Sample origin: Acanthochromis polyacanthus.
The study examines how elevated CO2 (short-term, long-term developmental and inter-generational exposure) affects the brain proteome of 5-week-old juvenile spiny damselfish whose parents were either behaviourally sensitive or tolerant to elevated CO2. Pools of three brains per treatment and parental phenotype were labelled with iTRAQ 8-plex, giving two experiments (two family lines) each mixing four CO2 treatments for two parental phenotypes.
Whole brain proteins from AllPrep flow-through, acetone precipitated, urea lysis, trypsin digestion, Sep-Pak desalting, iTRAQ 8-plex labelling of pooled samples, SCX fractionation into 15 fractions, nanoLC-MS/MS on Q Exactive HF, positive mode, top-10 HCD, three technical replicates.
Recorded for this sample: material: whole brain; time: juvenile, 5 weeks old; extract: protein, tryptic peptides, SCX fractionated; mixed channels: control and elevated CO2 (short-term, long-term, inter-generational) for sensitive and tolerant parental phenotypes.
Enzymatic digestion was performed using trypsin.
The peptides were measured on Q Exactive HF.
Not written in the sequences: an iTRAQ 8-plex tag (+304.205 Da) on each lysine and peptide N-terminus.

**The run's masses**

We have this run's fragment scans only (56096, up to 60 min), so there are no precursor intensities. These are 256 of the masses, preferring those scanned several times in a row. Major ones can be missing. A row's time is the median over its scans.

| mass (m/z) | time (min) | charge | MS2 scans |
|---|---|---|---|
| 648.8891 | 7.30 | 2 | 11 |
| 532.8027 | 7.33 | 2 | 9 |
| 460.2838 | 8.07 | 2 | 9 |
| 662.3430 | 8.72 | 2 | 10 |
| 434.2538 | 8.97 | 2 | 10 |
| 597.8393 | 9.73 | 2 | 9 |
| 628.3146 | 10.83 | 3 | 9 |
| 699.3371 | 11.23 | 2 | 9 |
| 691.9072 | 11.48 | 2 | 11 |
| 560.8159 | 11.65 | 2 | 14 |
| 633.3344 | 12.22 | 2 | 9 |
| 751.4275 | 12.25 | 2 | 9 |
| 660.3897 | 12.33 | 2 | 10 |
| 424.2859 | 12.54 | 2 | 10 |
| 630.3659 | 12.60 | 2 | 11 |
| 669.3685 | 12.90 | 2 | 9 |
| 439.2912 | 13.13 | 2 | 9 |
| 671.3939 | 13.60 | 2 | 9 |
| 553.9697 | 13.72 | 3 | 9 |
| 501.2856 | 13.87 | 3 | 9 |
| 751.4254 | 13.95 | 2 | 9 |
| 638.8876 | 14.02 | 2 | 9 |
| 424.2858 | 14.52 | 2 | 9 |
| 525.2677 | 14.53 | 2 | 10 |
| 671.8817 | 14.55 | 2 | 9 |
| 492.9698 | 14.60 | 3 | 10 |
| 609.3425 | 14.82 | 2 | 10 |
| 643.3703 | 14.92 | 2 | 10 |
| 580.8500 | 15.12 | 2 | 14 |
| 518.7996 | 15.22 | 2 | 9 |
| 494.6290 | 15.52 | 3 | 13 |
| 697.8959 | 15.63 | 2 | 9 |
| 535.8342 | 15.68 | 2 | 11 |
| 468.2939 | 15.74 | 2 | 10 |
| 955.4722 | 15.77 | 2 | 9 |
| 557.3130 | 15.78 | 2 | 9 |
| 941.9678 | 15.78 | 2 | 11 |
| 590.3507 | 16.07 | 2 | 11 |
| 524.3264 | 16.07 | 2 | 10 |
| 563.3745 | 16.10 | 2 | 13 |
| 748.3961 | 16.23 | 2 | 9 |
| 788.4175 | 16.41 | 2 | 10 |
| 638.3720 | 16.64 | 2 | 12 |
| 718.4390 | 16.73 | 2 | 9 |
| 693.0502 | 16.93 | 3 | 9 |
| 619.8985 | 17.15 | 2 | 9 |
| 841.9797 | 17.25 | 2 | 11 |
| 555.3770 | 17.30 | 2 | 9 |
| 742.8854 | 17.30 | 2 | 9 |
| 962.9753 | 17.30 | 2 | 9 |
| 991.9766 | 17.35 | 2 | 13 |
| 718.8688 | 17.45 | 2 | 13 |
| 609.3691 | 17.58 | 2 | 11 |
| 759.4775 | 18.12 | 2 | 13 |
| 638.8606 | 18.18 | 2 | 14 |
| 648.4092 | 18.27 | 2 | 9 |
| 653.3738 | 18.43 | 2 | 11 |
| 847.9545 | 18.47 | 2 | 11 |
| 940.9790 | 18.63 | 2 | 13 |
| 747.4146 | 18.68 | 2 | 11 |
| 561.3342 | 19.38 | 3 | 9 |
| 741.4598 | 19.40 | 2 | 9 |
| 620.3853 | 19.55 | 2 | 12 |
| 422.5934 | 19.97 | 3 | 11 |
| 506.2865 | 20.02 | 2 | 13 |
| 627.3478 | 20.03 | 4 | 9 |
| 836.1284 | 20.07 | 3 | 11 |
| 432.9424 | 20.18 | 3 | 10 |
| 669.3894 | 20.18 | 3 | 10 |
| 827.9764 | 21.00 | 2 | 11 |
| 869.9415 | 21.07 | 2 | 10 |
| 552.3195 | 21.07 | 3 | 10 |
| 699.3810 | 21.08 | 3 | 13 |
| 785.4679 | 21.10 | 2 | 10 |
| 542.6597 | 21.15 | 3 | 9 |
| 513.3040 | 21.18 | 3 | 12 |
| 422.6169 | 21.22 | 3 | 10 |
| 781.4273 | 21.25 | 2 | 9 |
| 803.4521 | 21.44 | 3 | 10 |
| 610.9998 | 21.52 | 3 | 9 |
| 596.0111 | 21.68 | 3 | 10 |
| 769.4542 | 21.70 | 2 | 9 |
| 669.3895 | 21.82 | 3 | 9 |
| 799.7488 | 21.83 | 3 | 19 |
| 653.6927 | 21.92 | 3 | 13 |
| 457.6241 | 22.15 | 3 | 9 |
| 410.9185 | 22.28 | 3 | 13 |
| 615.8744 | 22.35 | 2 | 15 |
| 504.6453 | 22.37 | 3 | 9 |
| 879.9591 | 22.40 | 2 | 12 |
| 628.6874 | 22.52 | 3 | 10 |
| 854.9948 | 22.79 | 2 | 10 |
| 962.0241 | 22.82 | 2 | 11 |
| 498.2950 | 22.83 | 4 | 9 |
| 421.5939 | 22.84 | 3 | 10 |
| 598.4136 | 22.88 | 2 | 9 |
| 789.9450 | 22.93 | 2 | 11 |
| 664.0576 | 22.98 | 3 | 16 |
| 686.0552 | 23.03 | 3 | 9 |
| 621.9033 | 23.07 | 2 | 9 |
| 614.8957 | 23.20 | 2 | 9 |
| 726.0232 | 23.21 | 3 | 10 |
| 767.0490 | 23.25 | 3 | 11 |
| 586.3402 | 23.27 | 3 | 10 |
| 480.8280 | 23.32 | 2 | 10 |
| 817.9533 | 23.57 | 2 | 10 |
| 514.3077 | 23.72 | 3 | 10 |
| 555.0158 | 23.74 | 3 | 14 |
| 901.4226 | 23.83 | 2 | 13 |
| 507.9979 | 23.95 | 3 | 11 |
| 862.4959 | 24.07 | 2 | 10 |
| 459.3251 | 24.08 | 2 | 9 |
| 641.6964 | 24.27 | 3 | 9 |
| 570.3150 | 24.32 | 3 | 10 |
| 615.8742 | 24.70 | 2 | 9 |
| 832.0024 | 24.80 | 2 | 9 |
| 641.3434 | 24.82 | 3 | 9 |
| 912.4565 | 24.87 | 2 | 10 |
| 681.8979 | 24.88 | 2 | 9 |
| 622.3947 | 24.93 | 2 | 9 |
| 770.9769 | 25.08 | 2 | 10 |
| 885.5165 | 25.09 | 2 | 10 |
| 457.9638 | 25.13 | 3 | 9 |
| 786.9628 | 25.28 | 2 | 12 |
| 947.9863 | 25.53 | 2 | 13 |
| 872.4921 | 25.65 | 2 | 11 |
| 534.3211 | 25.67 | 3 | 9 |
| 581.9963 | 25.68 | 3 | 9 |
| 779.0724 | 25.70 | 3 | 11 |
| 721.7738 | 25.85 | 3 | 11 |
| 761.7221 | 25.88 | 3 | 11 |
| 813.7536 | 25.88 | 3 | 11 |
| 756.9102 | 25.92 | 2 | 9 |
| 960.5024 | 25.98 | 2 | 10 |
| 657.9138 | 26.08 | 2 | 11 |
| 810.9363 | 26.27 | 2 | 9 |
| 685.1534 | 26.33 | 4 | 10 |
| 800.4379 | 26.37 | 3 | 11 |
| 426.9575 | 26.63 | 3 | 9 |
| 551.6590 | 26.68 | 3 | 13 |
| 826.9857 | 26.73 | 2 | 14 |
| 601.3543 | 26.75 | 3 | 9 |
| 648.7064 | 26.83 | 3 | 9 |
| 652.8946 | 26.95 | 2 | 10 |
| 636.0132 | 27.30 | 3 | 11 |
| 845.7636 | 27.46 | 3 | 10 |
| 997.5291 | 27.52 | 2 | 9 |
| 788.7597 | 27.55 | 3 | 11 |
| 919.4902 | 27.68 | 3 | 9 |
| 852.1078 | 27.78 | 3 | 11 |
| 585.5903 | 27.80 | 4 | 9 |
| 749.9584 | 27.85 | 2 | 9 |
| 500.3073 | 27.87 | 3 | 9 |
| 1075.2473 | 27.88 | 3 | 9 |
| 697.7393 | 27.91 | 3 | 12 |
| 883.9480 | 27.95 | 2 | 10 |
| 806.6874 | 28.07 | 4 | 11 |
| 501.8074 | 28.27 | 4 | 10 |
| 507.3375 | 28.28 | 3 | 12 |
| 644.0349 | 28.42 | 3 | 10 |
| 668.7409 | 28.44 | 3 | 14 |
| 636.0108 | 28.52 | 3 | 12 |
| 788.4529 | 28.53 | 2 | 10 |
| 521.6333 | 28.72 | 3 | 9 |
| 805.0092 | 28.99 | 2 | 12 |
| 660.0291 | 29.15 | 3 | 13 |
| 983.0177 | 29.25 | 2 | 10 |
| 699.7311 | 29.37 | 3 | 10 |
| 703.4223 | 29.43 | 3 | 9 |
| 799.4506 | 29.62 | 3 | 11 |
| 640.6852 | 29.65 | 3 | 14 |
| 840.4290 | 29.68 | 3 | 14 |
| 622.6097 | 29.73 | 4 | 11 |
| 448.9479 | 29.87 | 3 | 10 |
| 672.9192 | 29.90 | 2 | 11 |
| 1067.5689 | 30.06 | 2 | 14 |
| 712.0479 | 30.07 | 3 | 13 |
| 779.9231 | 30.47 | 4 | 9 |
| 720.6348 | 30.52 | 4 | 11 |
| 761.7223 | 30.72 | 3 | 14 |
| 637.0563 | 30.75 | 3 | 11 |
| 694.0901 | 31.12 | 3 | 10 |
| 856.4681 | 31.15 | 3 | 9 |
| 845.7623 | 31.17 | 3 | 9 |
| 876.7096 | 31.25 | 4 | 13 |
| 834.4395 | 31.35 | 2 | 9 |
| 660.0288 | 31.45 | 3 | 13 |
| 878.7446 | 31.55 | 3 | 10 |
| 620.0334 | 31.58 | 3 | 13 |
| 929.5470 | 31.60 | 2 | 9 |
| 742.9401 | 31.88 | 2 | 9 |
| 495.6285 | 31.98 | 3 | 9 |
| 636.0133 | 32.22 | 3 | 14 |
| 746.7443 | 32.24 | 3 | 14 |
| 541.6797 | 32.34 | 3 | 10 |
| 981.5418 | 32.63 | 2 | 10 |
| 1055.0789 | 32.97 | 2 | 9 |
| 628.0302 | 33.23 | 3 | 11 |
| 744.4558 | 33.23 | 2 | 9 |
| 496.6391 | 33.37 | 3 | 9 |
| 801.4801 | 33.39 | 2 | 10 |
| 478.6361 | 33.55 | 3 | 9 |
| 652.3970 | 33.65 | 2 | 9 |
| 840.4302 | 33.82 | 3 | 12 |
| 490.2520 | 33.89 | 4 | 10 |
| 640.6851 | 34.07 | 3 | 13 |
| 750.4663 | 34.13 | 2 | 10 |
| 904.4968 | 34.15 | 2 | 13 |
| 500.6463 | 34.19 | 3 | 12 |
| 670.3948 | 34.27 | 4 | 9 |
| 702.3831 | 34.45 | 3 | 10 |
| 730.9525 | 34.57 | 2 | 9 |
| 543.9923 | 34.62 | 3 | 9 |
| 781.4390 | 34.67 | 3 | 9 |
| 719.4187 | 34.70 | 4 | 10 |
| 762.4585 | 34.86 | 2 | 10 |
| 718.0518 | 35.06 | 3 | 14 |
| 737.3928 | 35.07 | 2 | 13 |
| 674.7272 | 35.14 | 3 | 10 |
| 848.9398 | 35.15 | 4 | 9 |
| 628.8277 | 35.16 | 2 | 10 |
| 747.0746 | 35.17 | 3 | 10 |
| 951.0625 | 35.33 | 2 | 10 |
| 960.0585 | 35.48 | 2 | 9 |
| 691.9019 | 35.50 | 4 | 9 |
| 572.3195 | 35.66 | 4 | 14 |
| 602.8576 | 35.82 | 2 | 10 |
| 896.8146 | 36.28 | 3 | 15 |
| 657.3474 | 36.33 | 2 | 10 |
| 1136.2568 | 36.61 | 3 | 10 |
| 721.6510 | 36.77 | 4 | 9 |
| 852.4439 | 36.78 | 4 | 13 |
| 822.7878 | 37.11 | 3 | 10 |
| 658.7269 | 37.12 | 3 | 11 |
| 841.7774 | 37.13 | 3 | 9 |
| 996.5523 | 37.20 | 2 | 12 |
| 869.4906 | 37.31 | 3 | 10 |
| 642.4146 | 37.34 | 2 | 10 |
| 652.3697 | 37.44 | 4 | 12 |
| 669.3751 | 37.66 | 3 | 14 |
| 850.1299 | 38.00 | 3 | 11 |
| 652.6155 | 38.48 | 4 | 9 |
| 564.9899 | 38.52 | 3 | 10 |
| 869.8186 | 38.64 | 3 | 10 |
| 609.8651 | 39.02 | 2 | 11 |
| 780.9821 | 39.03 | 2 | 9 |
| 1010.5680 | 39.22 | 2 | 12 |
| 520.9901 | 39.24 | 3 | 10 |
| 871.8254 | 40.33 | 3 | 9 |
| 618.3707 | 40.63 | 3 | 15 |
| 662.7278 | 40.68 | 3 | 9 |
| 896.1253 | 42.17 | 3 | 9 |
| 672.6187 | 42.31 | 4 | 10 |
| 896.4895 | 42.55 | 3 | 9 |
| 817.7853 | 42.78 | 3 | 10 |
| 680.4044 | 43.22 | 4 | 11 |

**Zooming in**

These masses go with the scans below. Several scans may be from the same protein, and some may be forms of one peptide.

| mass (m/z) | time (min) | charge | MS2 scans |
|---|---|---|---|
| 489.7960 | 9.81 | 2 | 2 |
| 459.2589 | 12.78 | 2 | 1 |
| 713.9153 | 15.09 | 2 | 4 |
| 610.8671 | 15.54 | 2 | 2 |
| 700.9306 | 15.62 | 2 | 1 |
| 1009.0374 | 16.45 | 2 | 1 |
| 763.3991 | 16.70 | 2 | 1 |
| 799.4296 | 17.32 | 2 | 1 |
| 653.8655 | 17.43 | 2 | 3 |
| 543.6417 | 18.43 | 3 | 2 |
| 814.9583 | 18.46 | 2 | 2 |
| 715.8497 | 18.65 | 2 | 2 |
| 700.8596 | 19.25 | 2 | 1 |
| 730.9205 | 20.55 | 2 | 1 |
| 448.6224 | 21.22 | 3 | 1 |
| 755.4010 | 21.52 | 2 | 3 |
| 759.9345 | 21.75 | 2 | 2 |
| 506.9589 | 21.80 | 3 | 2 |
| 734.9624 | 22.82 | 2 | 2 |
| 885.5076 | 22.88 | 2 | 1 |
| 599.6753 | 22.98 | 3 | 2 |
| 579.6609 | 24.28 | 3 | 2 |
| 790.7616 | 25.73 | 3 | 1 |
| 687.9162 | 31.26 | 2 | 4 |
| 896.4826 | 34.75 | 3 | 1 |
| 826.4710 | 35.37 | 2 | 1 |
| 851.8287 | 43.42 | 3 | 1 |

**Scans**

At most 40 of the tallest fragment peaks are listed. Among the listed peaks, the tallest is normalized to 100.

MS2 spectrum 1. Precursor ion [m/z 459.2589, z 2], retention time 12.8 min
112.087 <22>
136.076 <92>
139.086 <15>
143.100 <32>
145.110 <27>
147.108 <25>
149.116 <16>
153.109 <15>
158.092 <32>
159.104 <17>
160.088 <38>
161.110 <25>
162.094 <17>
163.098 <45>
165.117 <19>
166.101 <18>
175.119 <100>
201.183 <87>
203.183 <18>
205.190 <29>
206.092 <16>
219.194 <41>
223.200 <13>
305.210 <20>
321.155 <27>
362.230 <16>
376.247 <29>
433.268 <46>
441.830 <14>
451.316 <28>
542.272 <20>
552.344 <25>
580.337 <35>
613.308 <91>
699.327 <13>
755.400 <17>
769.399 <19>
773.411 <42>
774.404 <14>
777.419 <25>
Matches: unassigned

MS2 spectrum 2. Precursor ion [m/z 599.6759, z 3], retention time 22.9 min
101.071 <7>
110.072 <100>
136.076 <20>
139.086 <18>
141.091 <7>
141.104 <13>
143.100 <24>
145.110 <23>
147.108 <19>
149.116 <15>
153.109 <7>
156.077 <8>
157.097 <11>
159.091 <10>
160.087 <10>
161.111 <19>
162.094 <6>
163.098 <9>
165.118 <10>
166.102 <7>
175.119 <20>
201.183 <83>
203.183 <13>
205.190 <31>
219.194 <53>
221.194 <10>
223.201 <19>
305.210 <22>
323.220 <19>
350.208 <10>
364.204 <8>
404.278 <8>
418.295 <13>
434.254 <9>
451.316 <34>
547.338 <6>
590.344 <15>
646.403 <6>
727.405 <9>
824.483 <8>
Matches:
1. VEGHVFPEFK: 0.98
Source protein: Hepatocyte growth factor-regulated tyrosine kinase substrate (A0A3Q1F848)
Labelled peaks: [(110.072, "H immonium"), (305.210, "cleaved tag"), (364.204, "b4++"), (404.278, "b1"), (451.316, "y1"), (590.344, "b3"), (727.405, "b4"), (824.483, "y4")]

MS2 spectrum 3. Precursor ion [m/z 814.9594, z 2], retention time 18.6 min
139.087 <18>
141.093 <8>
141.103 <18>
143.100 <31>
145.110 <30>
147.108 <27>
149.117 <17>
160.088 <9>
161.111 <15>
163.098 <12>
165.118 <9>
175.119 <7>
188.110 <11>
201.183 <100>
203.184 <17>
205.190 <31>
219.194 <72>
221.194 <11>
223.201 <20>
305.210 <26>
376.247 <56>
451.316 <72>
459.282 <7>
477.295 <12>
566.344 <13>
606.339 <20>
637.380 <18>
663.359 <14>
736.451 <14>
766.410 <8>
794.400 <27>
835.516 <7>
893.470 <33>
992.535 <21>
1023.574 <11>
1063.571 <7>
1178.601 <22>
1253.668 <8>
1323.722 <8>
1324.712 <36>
Matches:
1. ATEGMVVADK: 0.99
Source protein: Proteasome subunit beta (A0A3Q1FH03)
Labelled peaks: [(305.210, "cleaved tag"), (376.247, "b1"), (451.316, "y1"), (459.282, "b2-H2O"), (477.295, "b2"), (566.344, "y2"), (606.339, "b3"), (637.380, "y3"), (663.359, "b4"), (736.451, "y4"), (794.400, "b5"), (835.516, "y5"), (893.470, "b6"), (992.535, "b7"), (1023.574, "y7"), (1063.571, "b8"), (1178.601, "b9"), (1253.668, "y9")]

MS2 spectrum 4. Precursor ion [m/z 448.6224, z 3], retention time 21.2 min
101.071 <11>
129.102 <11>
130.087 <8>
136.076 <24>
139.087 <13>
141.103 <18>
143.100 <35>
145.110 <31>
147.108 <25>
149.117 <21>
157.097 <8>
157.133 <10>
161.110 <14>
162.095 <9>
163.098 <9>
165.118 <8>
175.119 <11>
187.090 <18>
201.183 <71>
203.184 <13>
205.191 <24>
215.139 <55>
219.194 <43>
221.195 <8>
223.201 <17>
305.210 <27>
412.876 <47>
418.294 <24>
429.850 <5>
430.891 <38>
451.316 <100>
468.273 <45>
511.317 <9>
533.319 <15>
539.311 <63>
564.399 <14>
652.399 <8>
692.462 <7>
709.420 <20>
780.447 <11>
Matches:
1. YAIGAIK: 0.99
Source protein: Hepatocyte growth factor-regulated tyrosine kinase substrate (A0A3Q1F848)
Labelled peaks: [(136.076, "Y immonium"), (305.210, "cleaved tag"), (451.316, "y1"), (468.273, "b1"), (511.317, "a2"), (539.311, "b2"), (564.399, "y2"), (652.399, "b3"), (692.462, "y4"), (709.420, "b4"), (780.447, "b5")]

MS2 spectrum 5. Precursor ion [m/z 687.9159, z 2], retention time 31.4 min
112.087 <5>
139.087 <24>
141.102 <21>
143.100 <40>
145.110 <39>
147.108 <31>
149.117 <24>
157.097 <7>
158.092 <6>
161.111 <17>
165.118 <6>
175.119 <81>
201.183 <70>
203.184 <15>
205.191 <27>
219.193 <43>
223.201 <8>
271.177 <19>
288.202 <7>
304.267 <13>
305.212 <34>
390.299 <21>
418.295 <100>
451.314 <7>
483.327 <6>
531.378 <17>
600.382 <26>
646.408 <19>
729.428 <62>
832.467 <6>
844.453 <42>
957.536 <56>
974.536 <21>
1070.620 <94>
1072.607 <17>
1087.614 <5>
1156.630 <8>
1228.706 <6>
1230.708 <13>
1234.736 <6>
Matches:
1. IIDEGAAILR: 0.99
Source protein: Serine/threonine-protein phosphatase (A0A3Q1GTY1)
Labelled peaks: [(112.087, "R-NH3 immonium"), (158.092, "y1-NH3"), (175.119, "y1"), (271.177, "y2-NH3"), (288.202, "y2"), (305.212, "cleaved tag"), (390.299, "a1"), (418.295, "b1"), (531.378, "b2"), (600.382, "y6"), (646.408, "b3"), (729.428, "y7"), (832.467, "b5"), (844.453, "y8"), (957.536, "y9"), (974.536, "b7"), (1087.614, "b8")]

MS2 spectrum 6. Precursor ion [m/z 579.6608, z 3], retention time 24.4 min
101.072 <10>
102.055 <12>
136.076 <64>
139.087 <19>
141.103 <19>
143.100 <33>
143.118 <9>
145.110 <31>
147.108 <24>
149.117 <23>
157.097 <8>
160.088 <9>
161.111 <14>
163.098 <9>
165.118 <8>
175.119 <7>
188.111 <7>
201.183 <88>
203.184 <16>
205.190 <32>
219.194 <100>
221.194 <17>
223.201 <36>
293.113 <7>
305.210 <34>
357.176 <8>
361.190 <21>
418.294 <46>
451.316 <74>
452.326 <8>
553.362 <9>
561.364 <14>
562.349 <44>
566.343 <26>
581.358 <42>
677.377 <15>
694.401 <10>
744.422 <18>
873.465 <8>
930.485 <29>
Matches:
1. LYYEGLQDK: 0.99
Source protein: Hepatocyte growth factor-regulated tyrosine kinase substrate (A0A3Q1F848)
Labelled peaks: [(101.072, "Q immonium"), (102.055, "E immonium"), (136.076, "Y immonium"), (305.210, "cleaved tag"), (357.176, "internal-LQD"), (418.294, "b1"), (451.316, "y1"), (553.362, "a2"), (566.343, "y2"), (581.358, "b2"), (677.377, "y3-NH3"), (694.401, "y3"), (744.422, "b3"), (873.465, "b4"), (930.485, "b5")]

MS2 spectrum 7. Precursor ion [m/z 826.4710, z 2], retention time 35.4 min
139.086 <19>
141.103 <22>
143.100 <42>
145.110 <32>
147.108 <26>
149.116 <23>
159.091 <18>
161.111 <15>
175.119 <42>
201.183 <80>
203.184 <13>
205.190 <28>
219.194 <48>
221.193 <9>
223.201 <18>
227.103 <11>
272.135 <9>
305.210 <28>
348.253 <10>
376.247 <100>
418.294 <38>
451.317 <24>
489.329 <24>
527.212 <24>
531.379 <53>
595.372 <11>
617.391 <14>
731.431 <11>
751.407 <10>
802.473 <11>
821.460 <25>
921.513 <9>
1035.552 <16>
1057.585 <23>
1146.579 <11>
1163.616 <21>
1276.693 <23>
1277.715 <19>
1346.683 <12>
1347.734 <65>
Matches:
1. ALQNAVTTFLNR: 0.99
Source protein: Hepatocyte growth factor-regulated tyrosine kinase substrate (A0A3Q1F848)
Labelled peaks: [(175.119, "y1"), (272.135, "y2-NH3"), (305.210, "cleaved tag"), (348.253, "a1"), (376.247, "b1"), (489.329, "b2"), (617.391, "b3"), (731.431, "b4"), (751.407, "y6"), (802.473, "b5"), (921.513, "y8"), (1035.552, "y9"), (1146.579, "y10-NH3"), (1163.616, "y10"), (1276.693, "y11")]

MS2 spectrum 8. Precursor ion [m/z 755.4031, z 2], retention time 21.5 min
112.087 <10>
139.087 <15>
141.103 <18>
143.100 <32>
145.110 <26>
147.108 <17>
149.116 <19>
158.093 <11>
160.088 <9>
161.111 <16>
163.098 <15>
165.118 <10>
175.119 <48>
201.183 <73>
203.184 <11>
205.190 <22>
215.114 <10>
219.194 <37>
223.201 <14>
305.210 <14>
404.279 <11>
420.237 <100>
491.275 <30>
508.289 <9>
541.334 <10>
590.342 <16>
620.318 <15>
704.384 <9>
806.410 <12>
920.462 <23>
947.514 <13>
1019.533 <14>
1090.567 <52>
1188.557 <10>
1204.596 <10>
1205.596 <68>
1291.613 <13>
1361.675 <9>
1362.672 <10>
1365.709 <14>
Matches:
1. DAVNSVGLSMGR: 0.99
Source protein: Serine/threonine-protein phosphatase (A0A3Q1GTY1)
Labelled peaks: [(112.087, "R-NH3 immonium"), (158.093, "y1-NH3"), (175.119, "y1"), (215.114, "y2-NH3"), (305.210, "cleaved tag"), (420.237, "b1"), (491.275, "b2"), (590.342, "b3"), (620.318, "y6"), (704.384, "b4"), (806.410, "y8"), (920.462, "y9"), (947.514, "b7"), (1019.533, "y10"), (1090.567, "y11")]

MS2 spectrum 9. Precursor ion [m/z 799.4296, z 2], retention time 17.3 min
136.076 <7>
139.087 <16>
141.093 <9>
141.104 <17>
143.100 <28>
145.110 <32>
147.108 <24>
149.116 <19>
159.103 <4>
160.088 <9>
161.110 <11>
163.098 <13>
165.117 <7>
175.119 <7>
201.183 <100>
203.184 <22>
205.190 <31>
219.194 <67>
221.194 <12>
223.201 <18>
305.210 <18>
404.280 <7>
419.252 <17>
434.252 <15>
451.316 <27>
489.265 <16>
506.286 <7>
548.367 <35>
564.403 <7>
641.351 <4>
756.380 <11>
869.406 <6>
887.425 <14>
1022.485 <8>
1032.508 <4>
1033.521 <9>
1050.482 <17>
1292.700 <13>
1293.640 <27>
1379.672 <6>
Matches:
1. NSYSMYPK: 0.99
Source protein: Hepatocyte growth factor-regulated tyrosine kinase substrate (A0A3Q1F848)
Labelled peaks: [(136.076, "Y immonium"), (305.210, "cleaved tag"), (419.252, "b1"), (451.316, "y1"), (489.265, "b2-NH3"), (506.286, "b2"), (548.367, "y2"), (641.351, "a3"), (756.380, "b4"), (869.406, "b5-H2O"), (887.425, "b5"), (1022.485, "a6"), (1050.482, "b6")]

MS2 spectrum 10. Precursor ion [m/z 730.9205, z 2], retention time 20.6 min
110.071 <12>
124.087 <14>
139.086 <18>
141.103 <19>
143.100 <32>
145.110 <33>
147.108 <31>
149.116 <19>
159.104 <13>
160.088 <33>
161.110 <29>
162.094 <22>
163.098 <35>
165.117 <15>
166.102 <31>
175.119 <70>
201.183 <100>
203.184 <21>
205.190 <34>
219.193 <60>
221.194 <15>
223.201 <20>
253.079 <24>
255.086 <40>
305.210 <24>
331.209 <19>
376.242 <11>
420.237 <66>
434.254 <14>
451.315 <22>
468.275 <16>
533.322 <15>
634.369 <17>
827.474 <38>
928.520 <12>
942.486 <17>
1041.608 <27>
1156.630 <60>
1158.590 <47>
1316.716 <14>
Matches:
1. DLTPQVVSAAR: 0.90
Source protein: Vinculin (A0A3Q1FLE5)
Labelled peaks: [(175.119, "y1"), (305.210, "cleaved tag"), (420.237, "b1"), (533.322, "b2"), (634.369, "b3"), (827.474, "y8"), (928.520, "y9"), (1041.608, "y10")]

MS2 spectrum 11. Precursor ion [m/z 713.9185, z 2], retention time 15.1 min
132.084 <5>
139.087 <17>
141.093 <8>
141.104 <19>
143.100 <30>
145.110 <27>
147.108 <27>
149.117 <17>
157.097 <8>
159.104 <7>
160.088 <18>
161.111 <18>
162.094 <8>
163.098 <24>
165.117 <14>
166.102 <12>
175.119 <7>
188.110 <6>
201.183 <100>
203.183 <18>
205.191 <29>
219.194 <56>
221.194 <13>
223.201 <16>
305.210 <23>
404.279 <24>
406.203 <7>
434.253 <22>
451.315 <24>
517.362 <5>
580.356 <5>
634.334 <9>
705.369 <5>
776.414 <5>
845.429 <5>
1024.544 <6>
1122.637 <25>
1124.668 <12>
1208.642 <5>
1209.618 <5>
Matches:
1. EAEAASIK: 0.90
Source protein: Vinculin (A0A3Q1FLE5)
Labelled peaks: [(305.210, "cleaved tag"), (434.253, "b1"), (451.315, "y1"), (634.334, "b3"), (705.369, "b4"), (776.414, "b5"), (845.429, "b6-H2O")]

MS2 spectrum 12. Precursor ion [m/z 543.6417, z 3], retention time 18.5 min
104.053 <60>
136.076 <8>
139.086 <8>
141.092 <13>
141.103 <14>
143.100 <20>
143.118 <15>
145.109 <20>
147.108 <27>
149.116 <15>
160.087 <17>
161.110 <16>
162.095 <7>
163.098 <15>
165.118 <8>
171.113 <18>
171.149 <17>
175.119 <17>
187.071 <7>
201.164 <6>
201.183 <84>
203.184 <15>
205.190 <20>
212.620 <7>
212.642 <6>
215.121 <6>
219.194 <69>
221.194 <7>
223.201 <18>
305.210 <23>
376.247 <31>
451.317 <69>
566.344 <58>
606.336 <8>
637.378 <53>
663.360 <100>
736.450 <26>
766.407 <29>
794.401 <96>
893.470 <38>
Same neutral mass as scan 3, at another charge and at about the same time. Recurring here: scan 3's b3, b4, b5, b6, y1, y2, y3 and y4.
Matches:
1. ATEGMVVADK: 0.99
Source protein: Proteasome subunit beta (A0A3Q1FH03)
Labelled peaks: [(104.053, "M immonium"), (143.118, "internal-VA-CO"), (171.113, "internal-VA"), (187.071, "internal-EG"), (305.210, "cleaved tag"), (376.247, "b1"), (451.317, "y1"), (566.344, "y2"), (606.336, "b3"), (637.378, "y3"), (663.360, "b4"), (736.450, "y4"), (766.407, "a5"), (794.401, "b5"), (893.470, "b6")]

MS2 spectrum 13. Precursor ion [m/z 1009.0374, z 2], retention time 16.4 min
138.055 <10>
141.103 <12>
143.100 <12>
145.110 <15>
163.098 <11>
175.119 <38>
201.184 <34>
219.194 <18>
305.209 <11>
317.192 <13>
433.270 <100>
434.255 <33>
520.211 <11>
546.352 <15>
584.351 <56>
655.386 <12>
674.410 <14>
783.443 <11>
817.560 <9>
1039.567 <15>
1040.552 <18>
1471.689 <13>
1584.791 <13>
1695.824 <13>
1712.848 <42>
Matches: unassigned

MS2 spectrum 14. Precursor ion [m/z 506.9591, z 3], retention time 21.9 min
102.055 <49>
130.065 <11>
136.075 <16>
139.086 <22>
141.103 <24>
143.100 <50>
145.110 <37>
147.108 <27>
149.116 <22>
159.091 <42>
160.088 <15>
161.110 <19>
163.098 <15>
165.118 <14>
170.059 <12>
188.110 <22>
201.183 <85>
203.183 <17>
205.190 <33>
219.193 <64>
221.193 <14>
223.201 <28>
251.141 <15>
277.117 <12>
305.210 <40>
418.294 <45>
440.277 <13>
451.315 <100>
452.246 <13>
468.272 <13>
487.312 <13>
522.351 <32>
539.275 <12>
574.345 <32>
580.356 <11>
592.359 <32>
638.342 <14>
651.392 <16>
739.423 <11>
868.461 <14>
Matches:
1. ISSFEEAK: 0.99
Source protein: Serine/threonine-protein phosphatase (A0A3Q1GTY1)
Labelled peaks: [(102.055, "E immonium"), (305.210, "cleaved tag"), (418.294, "b1"), (451.315, "y1"), (487.312, "b2-H2O"), (522.351, "y2"), (574.345, "b3-H2O"), (592.359, "b3"), (651.392, "y3"), (739.423, "b4"), (868.461, "b5")]

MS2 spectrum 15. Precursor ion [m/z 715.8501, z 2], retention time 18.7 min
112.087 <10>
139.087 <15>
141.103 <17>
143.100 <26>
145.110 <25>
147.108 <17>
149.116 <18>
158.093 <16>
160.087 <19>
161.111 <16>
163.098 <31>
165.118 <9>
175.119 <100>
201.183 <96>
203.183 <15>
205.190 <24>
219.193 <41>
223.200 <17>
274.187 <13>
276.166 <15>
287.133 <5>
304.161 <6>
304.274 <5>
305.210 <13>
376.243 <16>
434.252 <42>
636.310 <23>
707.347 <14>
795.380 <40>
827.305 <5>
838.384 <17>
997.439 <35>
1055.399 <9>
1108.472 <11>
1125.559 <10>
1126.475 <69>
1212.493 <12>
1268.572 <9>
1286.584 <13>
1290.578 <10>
Matches:
1. ESDAMFAAER: 0.99
Source protein: Hepatocyte growth factor-regulated tyrosine kinase substrate (A0A3Q1F848)
Labelled peaks: [(112.087, "R-NH3 immonium"), (158.093, "y1-NH3"), (175.119, "y1"), (287.133, "y2-NH3"), (304.161, "y2"), (305.210, "cleaved tag"), (434.252, "b1"), (636.310, "b3"), (707.347, "b4"), (795.380, "y7"), (838.384, "b5"), (997.439, "y9")]

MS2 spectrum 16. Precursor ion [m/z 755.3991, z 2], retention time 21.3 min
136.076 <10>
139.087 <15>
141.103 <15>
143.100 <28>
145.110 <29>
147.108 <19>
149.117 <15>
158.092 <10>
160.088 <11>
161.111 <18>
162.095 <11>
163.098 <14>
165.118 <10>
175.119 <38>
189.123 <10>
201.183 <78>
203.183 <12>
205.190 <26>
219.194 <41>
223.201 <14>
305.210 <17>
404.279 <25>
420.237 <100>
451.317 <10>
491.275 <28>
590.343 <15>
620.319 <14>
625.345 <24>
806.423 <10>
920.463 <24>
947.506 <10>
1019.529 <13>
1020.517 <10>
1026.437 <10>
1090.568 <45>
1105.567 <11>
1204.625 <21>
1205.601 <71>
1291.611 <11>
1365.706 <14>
Same precursor as scan 8 and at about the same time. Recurring here: scan 8's b3, b7, y1, y6, y8, y9, y10 and y11.
Matches:
1. DAVNSVGLSMGR: 0.99
Source protein: Serine/threonine-protein phosphatase (A0A3Q1GTY1)
Labelled peaks: [(158.092, "y1-NH3"), (175.119, "y1"), (305.210, "cleaved tag"), (420.237, "b1"), (491.275, "b2"), (590.343, "b3"), (620.319, "y6"), (806.423, "y8"), (920.463, "y9"), (947.506, "b7"), (1019.529, "y10"), (1090.568, "y11")]

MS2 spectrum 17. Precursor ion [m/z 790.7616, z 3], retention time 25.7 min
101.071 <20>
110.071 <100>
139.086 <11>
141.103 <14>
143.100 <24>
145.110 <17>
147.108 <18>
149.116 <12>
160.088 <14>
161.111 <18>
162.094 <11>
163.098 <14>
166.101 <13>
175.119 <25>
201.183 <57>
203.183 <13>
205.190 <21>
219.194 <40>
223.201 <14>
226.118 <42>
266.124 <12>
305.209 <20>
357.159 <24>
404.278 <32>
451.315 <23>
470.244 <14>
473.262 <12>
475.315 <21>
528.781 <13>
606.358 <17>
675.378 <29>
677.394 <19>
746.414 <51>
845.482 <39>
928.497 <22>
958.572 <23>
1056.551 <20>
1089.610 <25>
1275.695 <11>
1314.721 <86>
Matches:
1. VAMANHQPQMLVAGATSIAR: 0.99
Source protein: Vinculin (A0A3Q1FLE5)
Labelled peaks: [(101.071, "Q immonium"), (110.071, "H immonium"), (175.119, "y1"), (226.118, "internal-QP"), (266.124, "internal-HQ"), (357.159, "internal-PQM"), (404.278, "b1"), (470.244, "internal-PQML"), (475.315, "b2"), (528.781, "b7++"), (606.358, "b3"), (675.378, "y7"), (677.394, "b4"), (746.414, "y8"), (845.482, "y9"), (928.497, "b6"), (958.572, "y10"), (1056.551, "b7"), (1089.610, "y11"), (1314.721, "y13")]

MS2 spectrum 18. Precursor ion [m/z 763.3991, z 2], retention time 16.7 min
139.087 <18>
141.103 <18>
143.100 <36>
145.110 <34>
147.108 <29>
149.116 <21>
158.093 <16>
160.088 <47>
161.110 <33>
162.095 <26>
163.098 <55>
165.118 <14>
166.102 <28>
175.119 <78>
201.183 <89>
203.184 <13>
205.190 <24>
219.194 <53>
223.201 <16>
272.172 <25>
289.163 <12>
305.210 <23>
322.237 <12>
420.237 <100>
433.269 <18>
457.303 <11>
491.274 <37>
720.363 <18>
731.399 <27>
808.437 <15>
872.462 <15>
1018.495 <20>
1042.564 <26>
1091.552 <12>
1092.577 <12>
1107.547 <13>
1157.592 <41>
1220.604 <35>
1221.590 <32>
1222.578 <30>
Relative to scan 8, this peptide measures about 15.99 Da heavier. Shared peaks include scan 8's b1, b2 and y1.
Matches:
1. DAVNSVGLSM[Oxidation]GR: 0.90
Source protein: Serine/threonine-protein phosphatase (A0A3Q1GTY1)
Labelled peaks: [(158.093, "y1-NH3"), (175.119, "y1"), (305.210, "cleaved tag"), (420.237, "b1"), (491.274, "b2"), (731.399, "precursor-CH4SO++"), (872.462, "b6-H2O"), (1018.495, "y10-NH3"), (1042.564, "b8-H2O")]

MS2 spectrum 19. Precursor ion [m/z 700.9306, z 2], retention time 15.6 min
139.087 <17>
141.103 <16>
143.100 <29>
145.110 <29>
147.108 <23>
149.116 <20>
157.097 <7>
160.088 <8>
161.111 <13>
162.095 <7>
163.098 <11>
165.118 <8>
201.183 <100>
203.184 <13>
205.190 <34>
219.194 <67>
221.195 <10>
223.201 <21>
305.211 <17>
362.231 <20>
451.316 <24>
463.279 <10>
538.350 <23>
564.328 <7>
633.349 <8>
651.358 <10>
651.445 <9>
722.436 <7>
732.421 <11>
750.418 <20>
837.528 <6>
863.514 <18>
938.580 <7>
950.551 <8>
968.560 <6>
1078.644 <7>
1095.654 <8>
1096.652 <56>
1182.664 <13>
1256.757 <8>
Matches:
1. GTTSVLSK: 0.99
Source protein: Proteasome subunit beta (A0A3Q1FH03)
Labelled peaks: [(305.211, "cleaved tag"), (362.231, "b1"), (451.316, "y1"), (463.279, "b2"), (538.350, "y2"), (564.328, "b3"), (633.349, "b4-H2O"), (651.358, "b4"), (651.445, "y3"), (722.436, "a5"), (732.421, "b5-H2O"), (750.418, "b5"), (837.528, "y5"), (863.514, "b6"), (938.580, "y6"), (950.551, "b7")]

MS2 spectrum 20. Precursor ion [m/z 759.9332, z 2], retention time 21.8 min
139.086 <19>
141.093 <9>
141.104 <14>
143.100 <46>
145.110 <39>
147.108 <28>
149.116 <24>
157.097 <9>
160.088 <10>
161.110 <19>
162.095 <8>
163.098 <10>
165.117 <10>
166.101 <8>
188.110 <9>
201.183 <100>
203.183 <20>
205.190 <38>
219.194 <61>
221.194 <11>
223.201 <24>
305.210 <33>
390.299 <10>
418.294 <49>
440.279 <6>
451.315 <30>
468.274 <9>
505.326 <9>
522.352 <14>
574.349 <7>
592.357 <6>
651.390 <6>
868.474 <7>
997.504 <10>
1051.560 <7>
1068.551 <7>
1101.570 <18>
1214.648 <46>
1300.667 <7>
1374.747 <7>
The same neutral mass as scan 14, in a different charge state and at about the same time. Shared peaks include that scan's b1, b3, b5, y1, y2 and y3.
Matches:
1. ISSFEEAK: 0.99
Source protein: Serine/threonine-protein phosphatase (A0A3Q1GTY1)
Labelled peaks: [(305.210, "cleaved tag"), (390.299, "a1"), (418.294, "b1"), (451.315, "y1"), (505.326, "b2"), (522.352, "y2"), (574.349, "b3-H2O"), (592.357, "b3"), (651.390, "y3"), (868.474, "b5"), (997.504, "b6"), (1068.551, "b7"), (1101.570, "y7")]

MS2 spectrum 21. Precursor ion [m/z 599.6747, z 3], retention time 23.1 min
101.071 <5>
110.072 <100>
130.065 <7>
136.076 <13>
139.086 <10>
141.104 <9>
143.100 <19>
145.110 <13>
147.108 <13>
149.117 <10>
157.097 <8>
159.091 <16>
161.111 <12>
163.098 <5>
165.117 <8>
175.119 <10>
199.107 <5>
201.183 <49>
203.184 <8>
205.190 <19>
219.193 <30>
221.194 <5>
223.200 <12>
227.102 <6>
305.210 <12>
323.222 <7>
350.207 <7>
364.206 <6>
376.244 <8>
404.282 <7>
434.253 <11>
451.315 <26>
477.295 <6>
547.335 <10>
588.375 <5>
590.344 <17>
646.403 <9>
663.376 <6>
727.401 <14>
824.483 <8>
Same precursor as scan 2 and at about the same time. Recurring here: that scan's b1, b3, b4, b4++, y1 and y4.
Matches:
1. VEGHVFPEFK: 0.99
Source protein: Hepatocyte growth factor-regulated tyrosine kinase substrate (A0A3Q1F848)
Labelled peaks: [(110.072, "H immonium"), (305.210, "cleaved tag"), (364.206, "b4++"), (404.282, "b1"), (451.315, "y1"), (590.344, "b3"), (727.401, "b4"), (824.483, "y4")]

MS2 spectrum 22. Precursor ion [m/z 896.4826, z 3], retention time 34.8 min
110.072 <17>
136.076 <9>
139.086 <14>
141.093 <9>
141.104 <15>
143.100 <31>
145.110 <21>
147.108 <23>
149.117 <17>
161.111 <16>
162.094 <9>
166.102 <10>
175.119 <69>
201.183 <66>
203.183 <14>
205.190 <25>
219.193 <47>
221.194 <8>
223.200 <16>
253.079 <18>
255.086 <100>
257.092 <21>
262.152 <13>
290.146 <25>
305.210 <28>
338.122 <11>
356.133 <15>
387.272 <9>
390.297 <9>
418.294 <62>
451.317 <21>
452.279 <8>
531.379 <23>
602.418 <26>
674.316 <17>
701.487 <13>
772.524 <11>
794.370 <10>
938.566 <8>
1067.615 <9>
Matches:
1. LLAVAATAPLDAPNRDEVFEDR: 0.90
Source protein: Vinculin (A0A3Q1FLE5)
Labelled peaks: [(175.119, "y1"), (290.146, "y2"), (305.210, "cleaved tag"), (390.297, "a1"), (418.294, "b1"), (531.379, "b2"), (602.418, "b3"), (674.316, "y11++"), (701.487, "b4"), (772.524, "b5"), (794.370, "y6")]

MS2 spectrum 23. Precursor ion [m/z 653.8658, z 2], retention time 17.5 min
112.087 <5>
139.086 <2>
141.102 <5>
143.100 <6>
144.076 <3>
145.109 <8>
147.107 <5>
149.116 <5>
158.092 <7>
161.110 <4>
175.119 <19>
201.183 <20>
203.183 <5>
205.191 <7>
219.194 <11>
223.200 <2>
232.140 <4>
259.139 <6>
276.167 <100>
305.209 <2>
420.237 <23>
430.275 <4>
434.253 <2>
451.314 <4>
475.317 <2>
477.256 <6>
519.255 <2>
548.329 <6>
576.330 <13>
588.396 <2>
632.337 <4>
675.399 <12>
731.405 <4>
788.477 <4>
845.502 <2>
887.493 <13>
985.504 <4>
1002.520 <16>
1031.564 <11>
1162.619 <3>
Matches:
1. DGVVLGADTR: 0.99
Source protein: Proteasome subunit beta (A0A3Q1FH03)
Labelled peaks: [(112.087, "R-NH3 immonium"), (158.092, "y1-NH3"), (175.119, "y1"), (259.139, "y2-NH3"), (276.167, "y2"), (420.237, "b1"), (477.256, "b2"), (519.255, "y5"), (548.329, "a3"), (576.330, "b3"), (632.337, "y6"), (675.399, "b4"), (731.405, "y7"), (788.477, "b5"), (845.502, "b6"), (887.493, "y9"), (1031.564, "b8")]

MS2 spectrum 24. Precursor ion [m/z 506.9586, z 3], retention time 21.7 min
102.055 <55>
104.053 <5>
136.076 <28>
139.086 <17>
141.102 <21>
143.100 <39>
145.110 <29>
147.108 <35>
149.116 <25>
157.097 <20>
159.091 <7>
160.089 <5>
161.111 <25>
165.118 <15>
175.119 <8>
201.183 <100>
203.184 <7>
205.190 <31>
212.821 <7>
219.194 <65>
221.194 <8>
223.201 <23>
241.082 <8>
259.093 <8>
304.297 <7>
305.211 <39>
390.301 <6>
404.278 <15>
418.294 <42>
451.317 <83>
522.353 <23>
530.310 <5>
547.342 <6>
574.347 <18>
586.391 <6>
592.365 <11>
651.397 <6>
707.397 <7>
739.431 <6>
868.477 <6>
The same precursor as scan 14 and at about the same time. The peaks in common include scan 14's b1, b3, b4, b5, y1, y2 and y3.
Matches:
1. ISSFEEAK: 0.99
Source protein: Serine/threonine-protein phosphatase (A0A3Q1GTY1)
Labelled peaks: [(102.055, "E immonium"), (305.211, "cleaved tag"), (390.301, "a1"), (418.294, "b1"), (451.317, "y1"), (522.353, "y2"), (574.347, "b3-H2O"), (592.365, "b3"), (651.397, "y3"), (739.431, "b4"), (868.477, "b5")]

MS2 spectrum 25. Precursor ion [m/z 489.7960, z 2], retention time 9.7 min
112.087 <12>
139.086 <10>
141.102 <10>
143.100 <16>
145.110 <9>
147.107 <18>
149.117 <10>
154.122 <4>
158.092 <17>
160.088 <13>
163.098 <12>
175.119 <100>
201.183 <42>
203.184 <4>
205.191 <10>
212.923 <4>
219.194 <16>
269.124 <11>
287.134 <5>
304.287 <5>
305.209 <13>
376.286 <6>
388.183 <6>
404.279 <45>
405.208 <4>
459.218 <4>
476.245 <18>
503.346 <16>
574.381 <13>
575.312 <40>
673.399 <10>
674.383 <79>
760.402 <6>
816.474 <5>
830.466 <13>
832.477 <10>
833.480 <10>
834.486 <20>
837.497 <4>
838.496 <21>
Matches: no peptide assigned

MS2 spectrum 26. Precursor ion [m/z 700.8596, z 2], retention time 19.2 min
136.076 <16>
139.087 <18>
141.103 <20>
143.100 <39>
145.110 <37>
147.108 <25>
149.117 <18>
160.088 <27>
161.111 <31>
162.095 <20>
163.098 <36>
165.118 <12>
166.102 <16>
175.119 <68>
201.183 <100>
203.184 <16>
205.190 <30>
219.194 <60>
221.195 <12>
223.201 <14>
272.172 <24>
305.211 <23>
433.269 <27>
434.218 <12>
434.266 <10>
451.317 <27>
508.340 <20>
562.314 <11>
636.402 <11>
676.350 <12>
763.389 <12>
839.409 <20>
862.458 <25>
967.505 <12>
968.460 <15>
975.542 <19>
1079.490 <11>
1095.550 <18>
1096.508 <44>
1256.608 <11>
Matches:
1. QEYLEMQR: 0.99
Source protein: Hepatocyte growth factor-regulated tyrosine kinase substrate (A0A3Q1F848)
Labelled peaks: [(136.076, "Y immonium"), (175.119, "y1"), (305.211, "cleaved tag"), (433.269, "b1"), (434.218, "y3"), (562.314, "b2"), (676.350, "y5"), (839.409, "y6"), (967.505, "b5"), (968.460, "y7")]

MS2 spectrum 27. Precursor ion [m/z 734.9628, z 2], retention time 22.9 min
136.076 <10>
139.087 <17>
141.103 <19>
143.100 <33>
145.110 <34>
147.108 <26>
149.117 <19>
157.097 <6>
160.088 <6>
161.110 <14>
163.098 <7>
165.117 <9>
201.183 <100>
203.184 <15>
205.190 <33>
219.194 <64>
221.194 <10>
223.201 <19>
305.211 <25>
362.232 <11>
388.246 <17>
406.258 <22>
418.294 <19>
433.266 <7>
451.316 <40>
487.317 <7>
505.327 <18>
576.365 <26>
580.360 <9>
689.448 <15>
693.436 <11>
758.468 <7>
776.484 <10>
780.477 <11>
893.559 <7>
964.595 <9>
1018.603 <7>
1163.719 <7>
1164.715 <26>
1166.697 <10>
Matches:
1. SLALIESK: 0.85
2. SIALLDTK: 0.05
Source protein: a variant or close relative of Vinculin (A0A3Q1FLE5)
Labelled peaks for the leading candidate: [(305.211, "cleaved tag"), (451.316, "y1"), (487.317, "b2-H2O"), (505.327, "b2"), (576.365, "b3"), (689.448, "b4"), (780.477, "y4"), (893.559, "y5"), (964.595, "y6"), (1018.603, "b7")]

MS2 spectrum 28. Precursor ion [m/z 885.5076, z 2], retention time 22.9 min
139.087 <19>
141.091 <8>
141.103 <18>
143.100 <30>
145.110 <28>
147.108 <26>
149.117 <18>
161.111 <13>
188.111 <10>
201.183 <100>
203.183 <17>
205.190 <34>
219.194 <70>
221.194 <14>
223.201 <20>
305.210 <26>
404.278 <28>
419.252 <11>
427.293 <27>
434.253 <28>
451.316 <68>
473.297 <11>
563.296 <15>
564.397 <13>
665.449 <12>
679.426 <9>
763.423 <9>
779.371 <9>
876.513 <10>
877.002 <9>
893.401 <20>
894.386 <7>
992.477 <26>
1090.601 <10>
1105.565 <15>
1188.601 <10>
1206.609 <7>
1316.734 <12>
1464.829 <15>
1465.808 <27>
Matches:
1. EESENVLTLK: 0.99
Source protein: Serine/threonine-protein phosphatase (A0A3Q1GTY1)
Labelled peaks: [(305.210, "cleaved tag"), (434.253, "b1"), (451.316, "y1"), (563.296, "b2"), (564.397, "y2"), (665.449, "y3"), (779.371, "b4"), (877.002, "precursor-NH3++"), (893.401, "b5"), (992.477, "b6"), (1105.565, "b7"), (1188.601, "b8-H2O"), (1206.609, "b8")]

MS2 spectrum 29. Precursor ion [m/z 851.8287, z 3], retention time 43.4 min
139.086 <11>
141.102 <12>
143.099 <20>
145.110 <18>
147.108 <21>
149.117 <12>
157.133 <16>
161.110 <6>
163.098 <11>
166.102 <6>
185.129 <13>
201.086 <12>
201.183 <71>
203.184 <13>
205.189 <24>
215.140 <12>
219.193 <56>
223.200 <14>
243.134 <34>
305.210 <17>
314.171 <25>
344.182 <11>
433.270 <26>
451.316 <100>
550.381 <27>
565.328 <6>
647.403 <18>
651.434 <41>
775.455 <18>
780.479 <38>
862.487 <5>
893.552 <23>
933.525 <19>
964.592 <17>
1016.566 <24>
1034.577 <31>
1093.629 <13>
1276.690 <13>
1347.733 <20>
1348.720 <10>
Matches:
1. QTLQSATIEAIEAIETVK: 0.90
Source protein: Serine/threonine-protein phosphatase (A0A3Q1GTY1)
Labelled peaks: [(157.133, "internal-AI-CO"), (185.129, "internal-AI"), (201.086, "internal-EA"), (215.140, "internal-TL"), (243.134, "internal-IE"), (305.210, "cleaved tag"), (314.171, "internal-IEA"), (344.182, "internal-TIE"), (433.270, "b1"), (451.316, "y1"), (550.381, "y2"), (647.403, "b3"), (651.434, "y3"), (775.455, "b4"), (780.479, "y4"), (862.487, "b5"), (893.552, "y5"), (933.525, "b6"), (964.592, "y6"), (1016.566, "b7-H2O"), (1034.577, "b7"), (1093.629, "y7"), (1276.690, "b9"), (1347.733, "b10")]

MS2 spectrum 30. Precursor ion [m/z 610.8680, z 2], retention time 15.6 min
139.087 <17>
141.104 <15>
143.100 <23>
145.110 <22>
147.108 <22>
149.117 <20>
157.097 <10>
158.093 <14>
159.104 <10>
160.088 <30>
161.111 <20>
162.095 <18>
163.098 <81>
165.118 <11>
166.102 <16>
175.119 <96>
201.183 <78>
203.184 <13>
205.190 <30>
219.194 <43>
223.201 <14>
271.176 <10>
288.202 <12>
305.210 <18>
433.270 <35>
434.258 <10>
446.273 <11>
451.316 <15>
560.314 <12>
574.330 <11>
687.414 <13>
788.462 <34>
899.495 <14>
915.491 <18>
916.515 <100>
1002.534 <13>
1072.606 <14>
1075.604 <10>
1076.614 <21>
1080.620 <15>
Matches:
1. QTLQSAIR: 0.99
Source protein: a variant or close relative of Serine/threonine-protein phosphatase (A0A3Q1GTY1)
Labelled peaks: [(158.093, "y1-NH3"), (175.119, "y1"), (271.176, "y2-NH3"), (288.202, "y2"), (305.210, "cleaved tag"), (433.270, "b1"), (446.273, "y4"), (574.330, "y5"), (687.414, "y6"), (788.462, "y7")]

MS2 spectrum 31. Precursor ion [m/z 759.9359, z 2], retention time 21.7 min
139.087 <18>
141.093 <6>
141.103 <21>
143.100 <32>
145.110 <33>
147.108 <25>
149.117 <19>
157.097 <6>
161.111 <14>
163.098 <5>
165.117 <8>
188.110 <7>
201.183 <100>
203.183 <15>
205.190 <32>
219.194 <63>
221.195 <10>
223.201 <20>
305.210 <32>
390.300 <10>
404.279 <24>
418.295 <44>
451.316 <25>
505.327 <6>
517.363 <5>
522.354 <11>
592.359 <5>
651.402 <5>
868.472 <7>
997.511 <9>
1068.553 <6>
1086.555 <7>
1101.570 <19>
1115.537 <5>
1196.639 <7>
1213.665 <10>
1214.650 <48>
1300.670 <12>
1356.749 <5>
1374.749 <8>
Same neutral mass as scan 14, in a different charge state and at about the same time. Recurring here: scan 14's b1, b3, b5, y1, y2 and y3.
Matches:
1. ISSFEEAK: 0.99
Source protein: Serine/threonine-protein phosphatase (A0A3Q1GTY1)
Labelled peaks: [(305.210, "cleaved tag"), (390.300, "a1"), (418.295, "b1"), (451.316, "y1"), (505.327, "b2"), (522.354, "y2"), (592.359, "b3"), (651.402, "y3"), (868.472, "b5"), (997.511, "b6"), (1068.553, "b7"), (1101.570, "y7")]

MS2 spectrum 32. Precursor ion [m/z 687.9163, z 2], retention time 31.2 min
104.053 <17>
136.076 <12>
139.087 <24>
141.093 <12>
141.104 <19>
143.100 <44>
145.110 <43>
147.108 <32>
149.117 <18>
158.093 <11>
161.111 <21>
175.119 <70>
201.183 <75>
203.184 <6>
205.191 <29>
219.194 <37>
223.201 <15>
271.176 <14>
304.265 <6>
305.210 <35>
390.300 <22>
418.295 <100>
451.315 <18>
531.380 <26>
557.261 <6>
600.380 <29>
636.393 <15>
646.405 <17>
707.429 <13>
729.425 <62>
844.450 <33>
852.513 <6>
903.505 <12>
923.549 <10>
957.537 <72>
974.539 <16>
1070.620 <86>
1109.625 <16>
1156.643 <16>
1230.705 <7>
The same precursor as scan 5 and at about the same time. Shared peaks include that scan's b2, b3, b7, y1, y6, y7, y8 and y9.
Matches:
1. IIDEGAAILR: 0.99
Source protein: Serine/threonine-protein phosphatase (A0A3Q1GTY1)
Labelled peaks: [(158.093, "y1-NH3"), (175.119, "y1"), (271.176, "y2-NH3"), (305.210, "cleaved tag"), (390.300, "a1"), (418.295, "b1"), (531.380, "b2"), (600.380, "y6"), (646.405, "b3"), (729.425, "y7"), (844.450, "y8"), (903.505, "b6"), (957.537, "y9"), (974.539, "b7")]

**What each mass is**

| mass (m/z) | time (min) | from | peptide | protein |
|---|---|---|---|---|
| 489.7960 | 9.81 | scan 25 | not assigned | - |
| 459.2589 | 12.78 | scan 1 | not assigned | - |
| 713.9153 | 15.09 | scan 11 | EAEAASIK | Vinculin (A0A3Q1FLE5) |
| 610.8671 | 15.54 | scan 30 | QTLQSAIR | a variant or close relative of Serine/threonine-protein phosphatase (A0A3Q1GTY1) |
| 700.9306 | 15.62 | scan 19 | GTTSVLSK | Proteasome subunit beta (A0A3Q1FH03) |
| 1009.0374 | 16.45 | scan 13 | not assigned | - |
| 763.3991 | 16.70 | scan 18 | DAVNSVGLSM[Oxidation]GR | Serine/threonine-protein phosphatase (A0A3Q1GTY1) |
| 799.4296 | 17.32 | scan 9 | NSYSMYPK | Hepatocyte growth factor-regulated tyrosine kinase substrate (A0A3Q1F848) |
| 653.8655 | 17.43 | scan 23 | DGVVLGADTR | Proteasome subunit beta (A0A3Q1FH03) |
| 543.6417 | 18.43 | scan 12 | ATEGMVVADK | Proteasome subunit beta (A0A3Q1FH03) |
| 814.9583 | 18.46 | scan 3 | ATEGMVVADK | Proteasome subunit beta (A0A3Q1FH03) |
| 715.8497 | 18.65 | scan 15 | ESDAMFAAER | Hepatocyte growth factor-regulated tyrosine kinase substrate (A0A3Q1F848) |
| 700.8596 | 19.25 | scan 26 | QEYLEMQR | Hepatocyte growth factor-regulated tyrosine kinase substrate (A0A3Q1F848) |
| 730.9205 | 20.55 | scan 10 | DLTPQVVSAAR | Vinculin (A0A3Q1FLE5) |
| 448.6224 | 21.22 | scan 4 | YAIGAIK | Hepatocyte growth factor-regulated tyrosine kinase substrate (A0A3Q1F848) |
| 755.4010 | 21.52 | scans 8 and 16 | DAVNSVGLSMGR | Serine/threonine-protein phosphatase (A0A3Q1GTY1) |
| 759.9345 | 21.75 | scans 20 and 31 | ISSFEEAK | Serine/threonine-protein phosphatase (A0A3Q1GTY1) |
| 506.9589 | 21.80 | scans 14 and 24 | ISSFEEAK | Serine/threonine-protein phosphatase (A0A3Q1GTY1) |
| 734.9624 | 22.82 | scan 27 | SLALIESK | a variant or close relative of Vinculin (A0A3Q1FLE5) |
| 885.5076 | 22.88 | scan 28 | EESENVLTLK | Serine/threonine-protein phosphatase (A0A3Q1GTY1) |
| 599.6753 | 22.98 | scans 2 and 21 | VEGHVFPEFK | Hepatocyte growth factor-regulated tyrosine kinase substrate (A0A3Q1F848) |
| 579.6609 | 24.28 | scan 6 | LYYEGLQDK | Hepatocyte growth factor-regulated tyrosine kinase substrate (A0A3Q1F848) |
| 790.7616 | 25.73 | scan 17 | VAMANHQPQMLVAGATSIAR | Vinculin (A0A3Q1FLE5) |
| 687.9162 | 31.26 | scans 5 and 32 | IIDEGAAILR | Serine/threonine-protein phosphatase (A0A3Q1GTY1) |
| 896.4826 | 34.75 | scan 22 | LLAVAATAPLDAPNRDEVFEDR | Vinculin (A0A3Q1FLE5) |
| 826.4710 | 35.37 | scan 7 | ALQNAVTTFLNR | Hepatocyte growth factor-regulated tyrosine kinase substrate (A0A3Q1F848) |
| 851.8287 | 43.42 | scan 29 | QTLQSATIEAIEAIETVK | Serine/threonine-protein phosphatase (A0A3Q1GTY1) |

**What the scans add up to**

- Scans 2, 4, 6, 7, 9, 15, 21 and 26: 7 peptides of Hepatocyte growth factor-regulated tyrosine kinase substrate (A0A3Q1F848). These scans cover residues 44-50, 135-154, 293-300, 407-418, 461-469 and 518-525 of its 767 residues.
- Scans 3, 12, 19 and 23: 3 peptides of Proteasome subunit beta (A0A3Q1FH03). These scans cover residues 53-72 and 250-257 of its 277 residues.
- Scans 5, 8, 14, 16, 18, 20, 24, 28, 29, 30, 31 and 32: 6 peptides of Serine/threonine-protein phosphatase (A0A3Q1GTY1) or of its close relatives.
- Scans 10, 11, 17, 22 and 27: 5 peptides of Vinculin (A0A3Q1FLE5) or of its close relatives.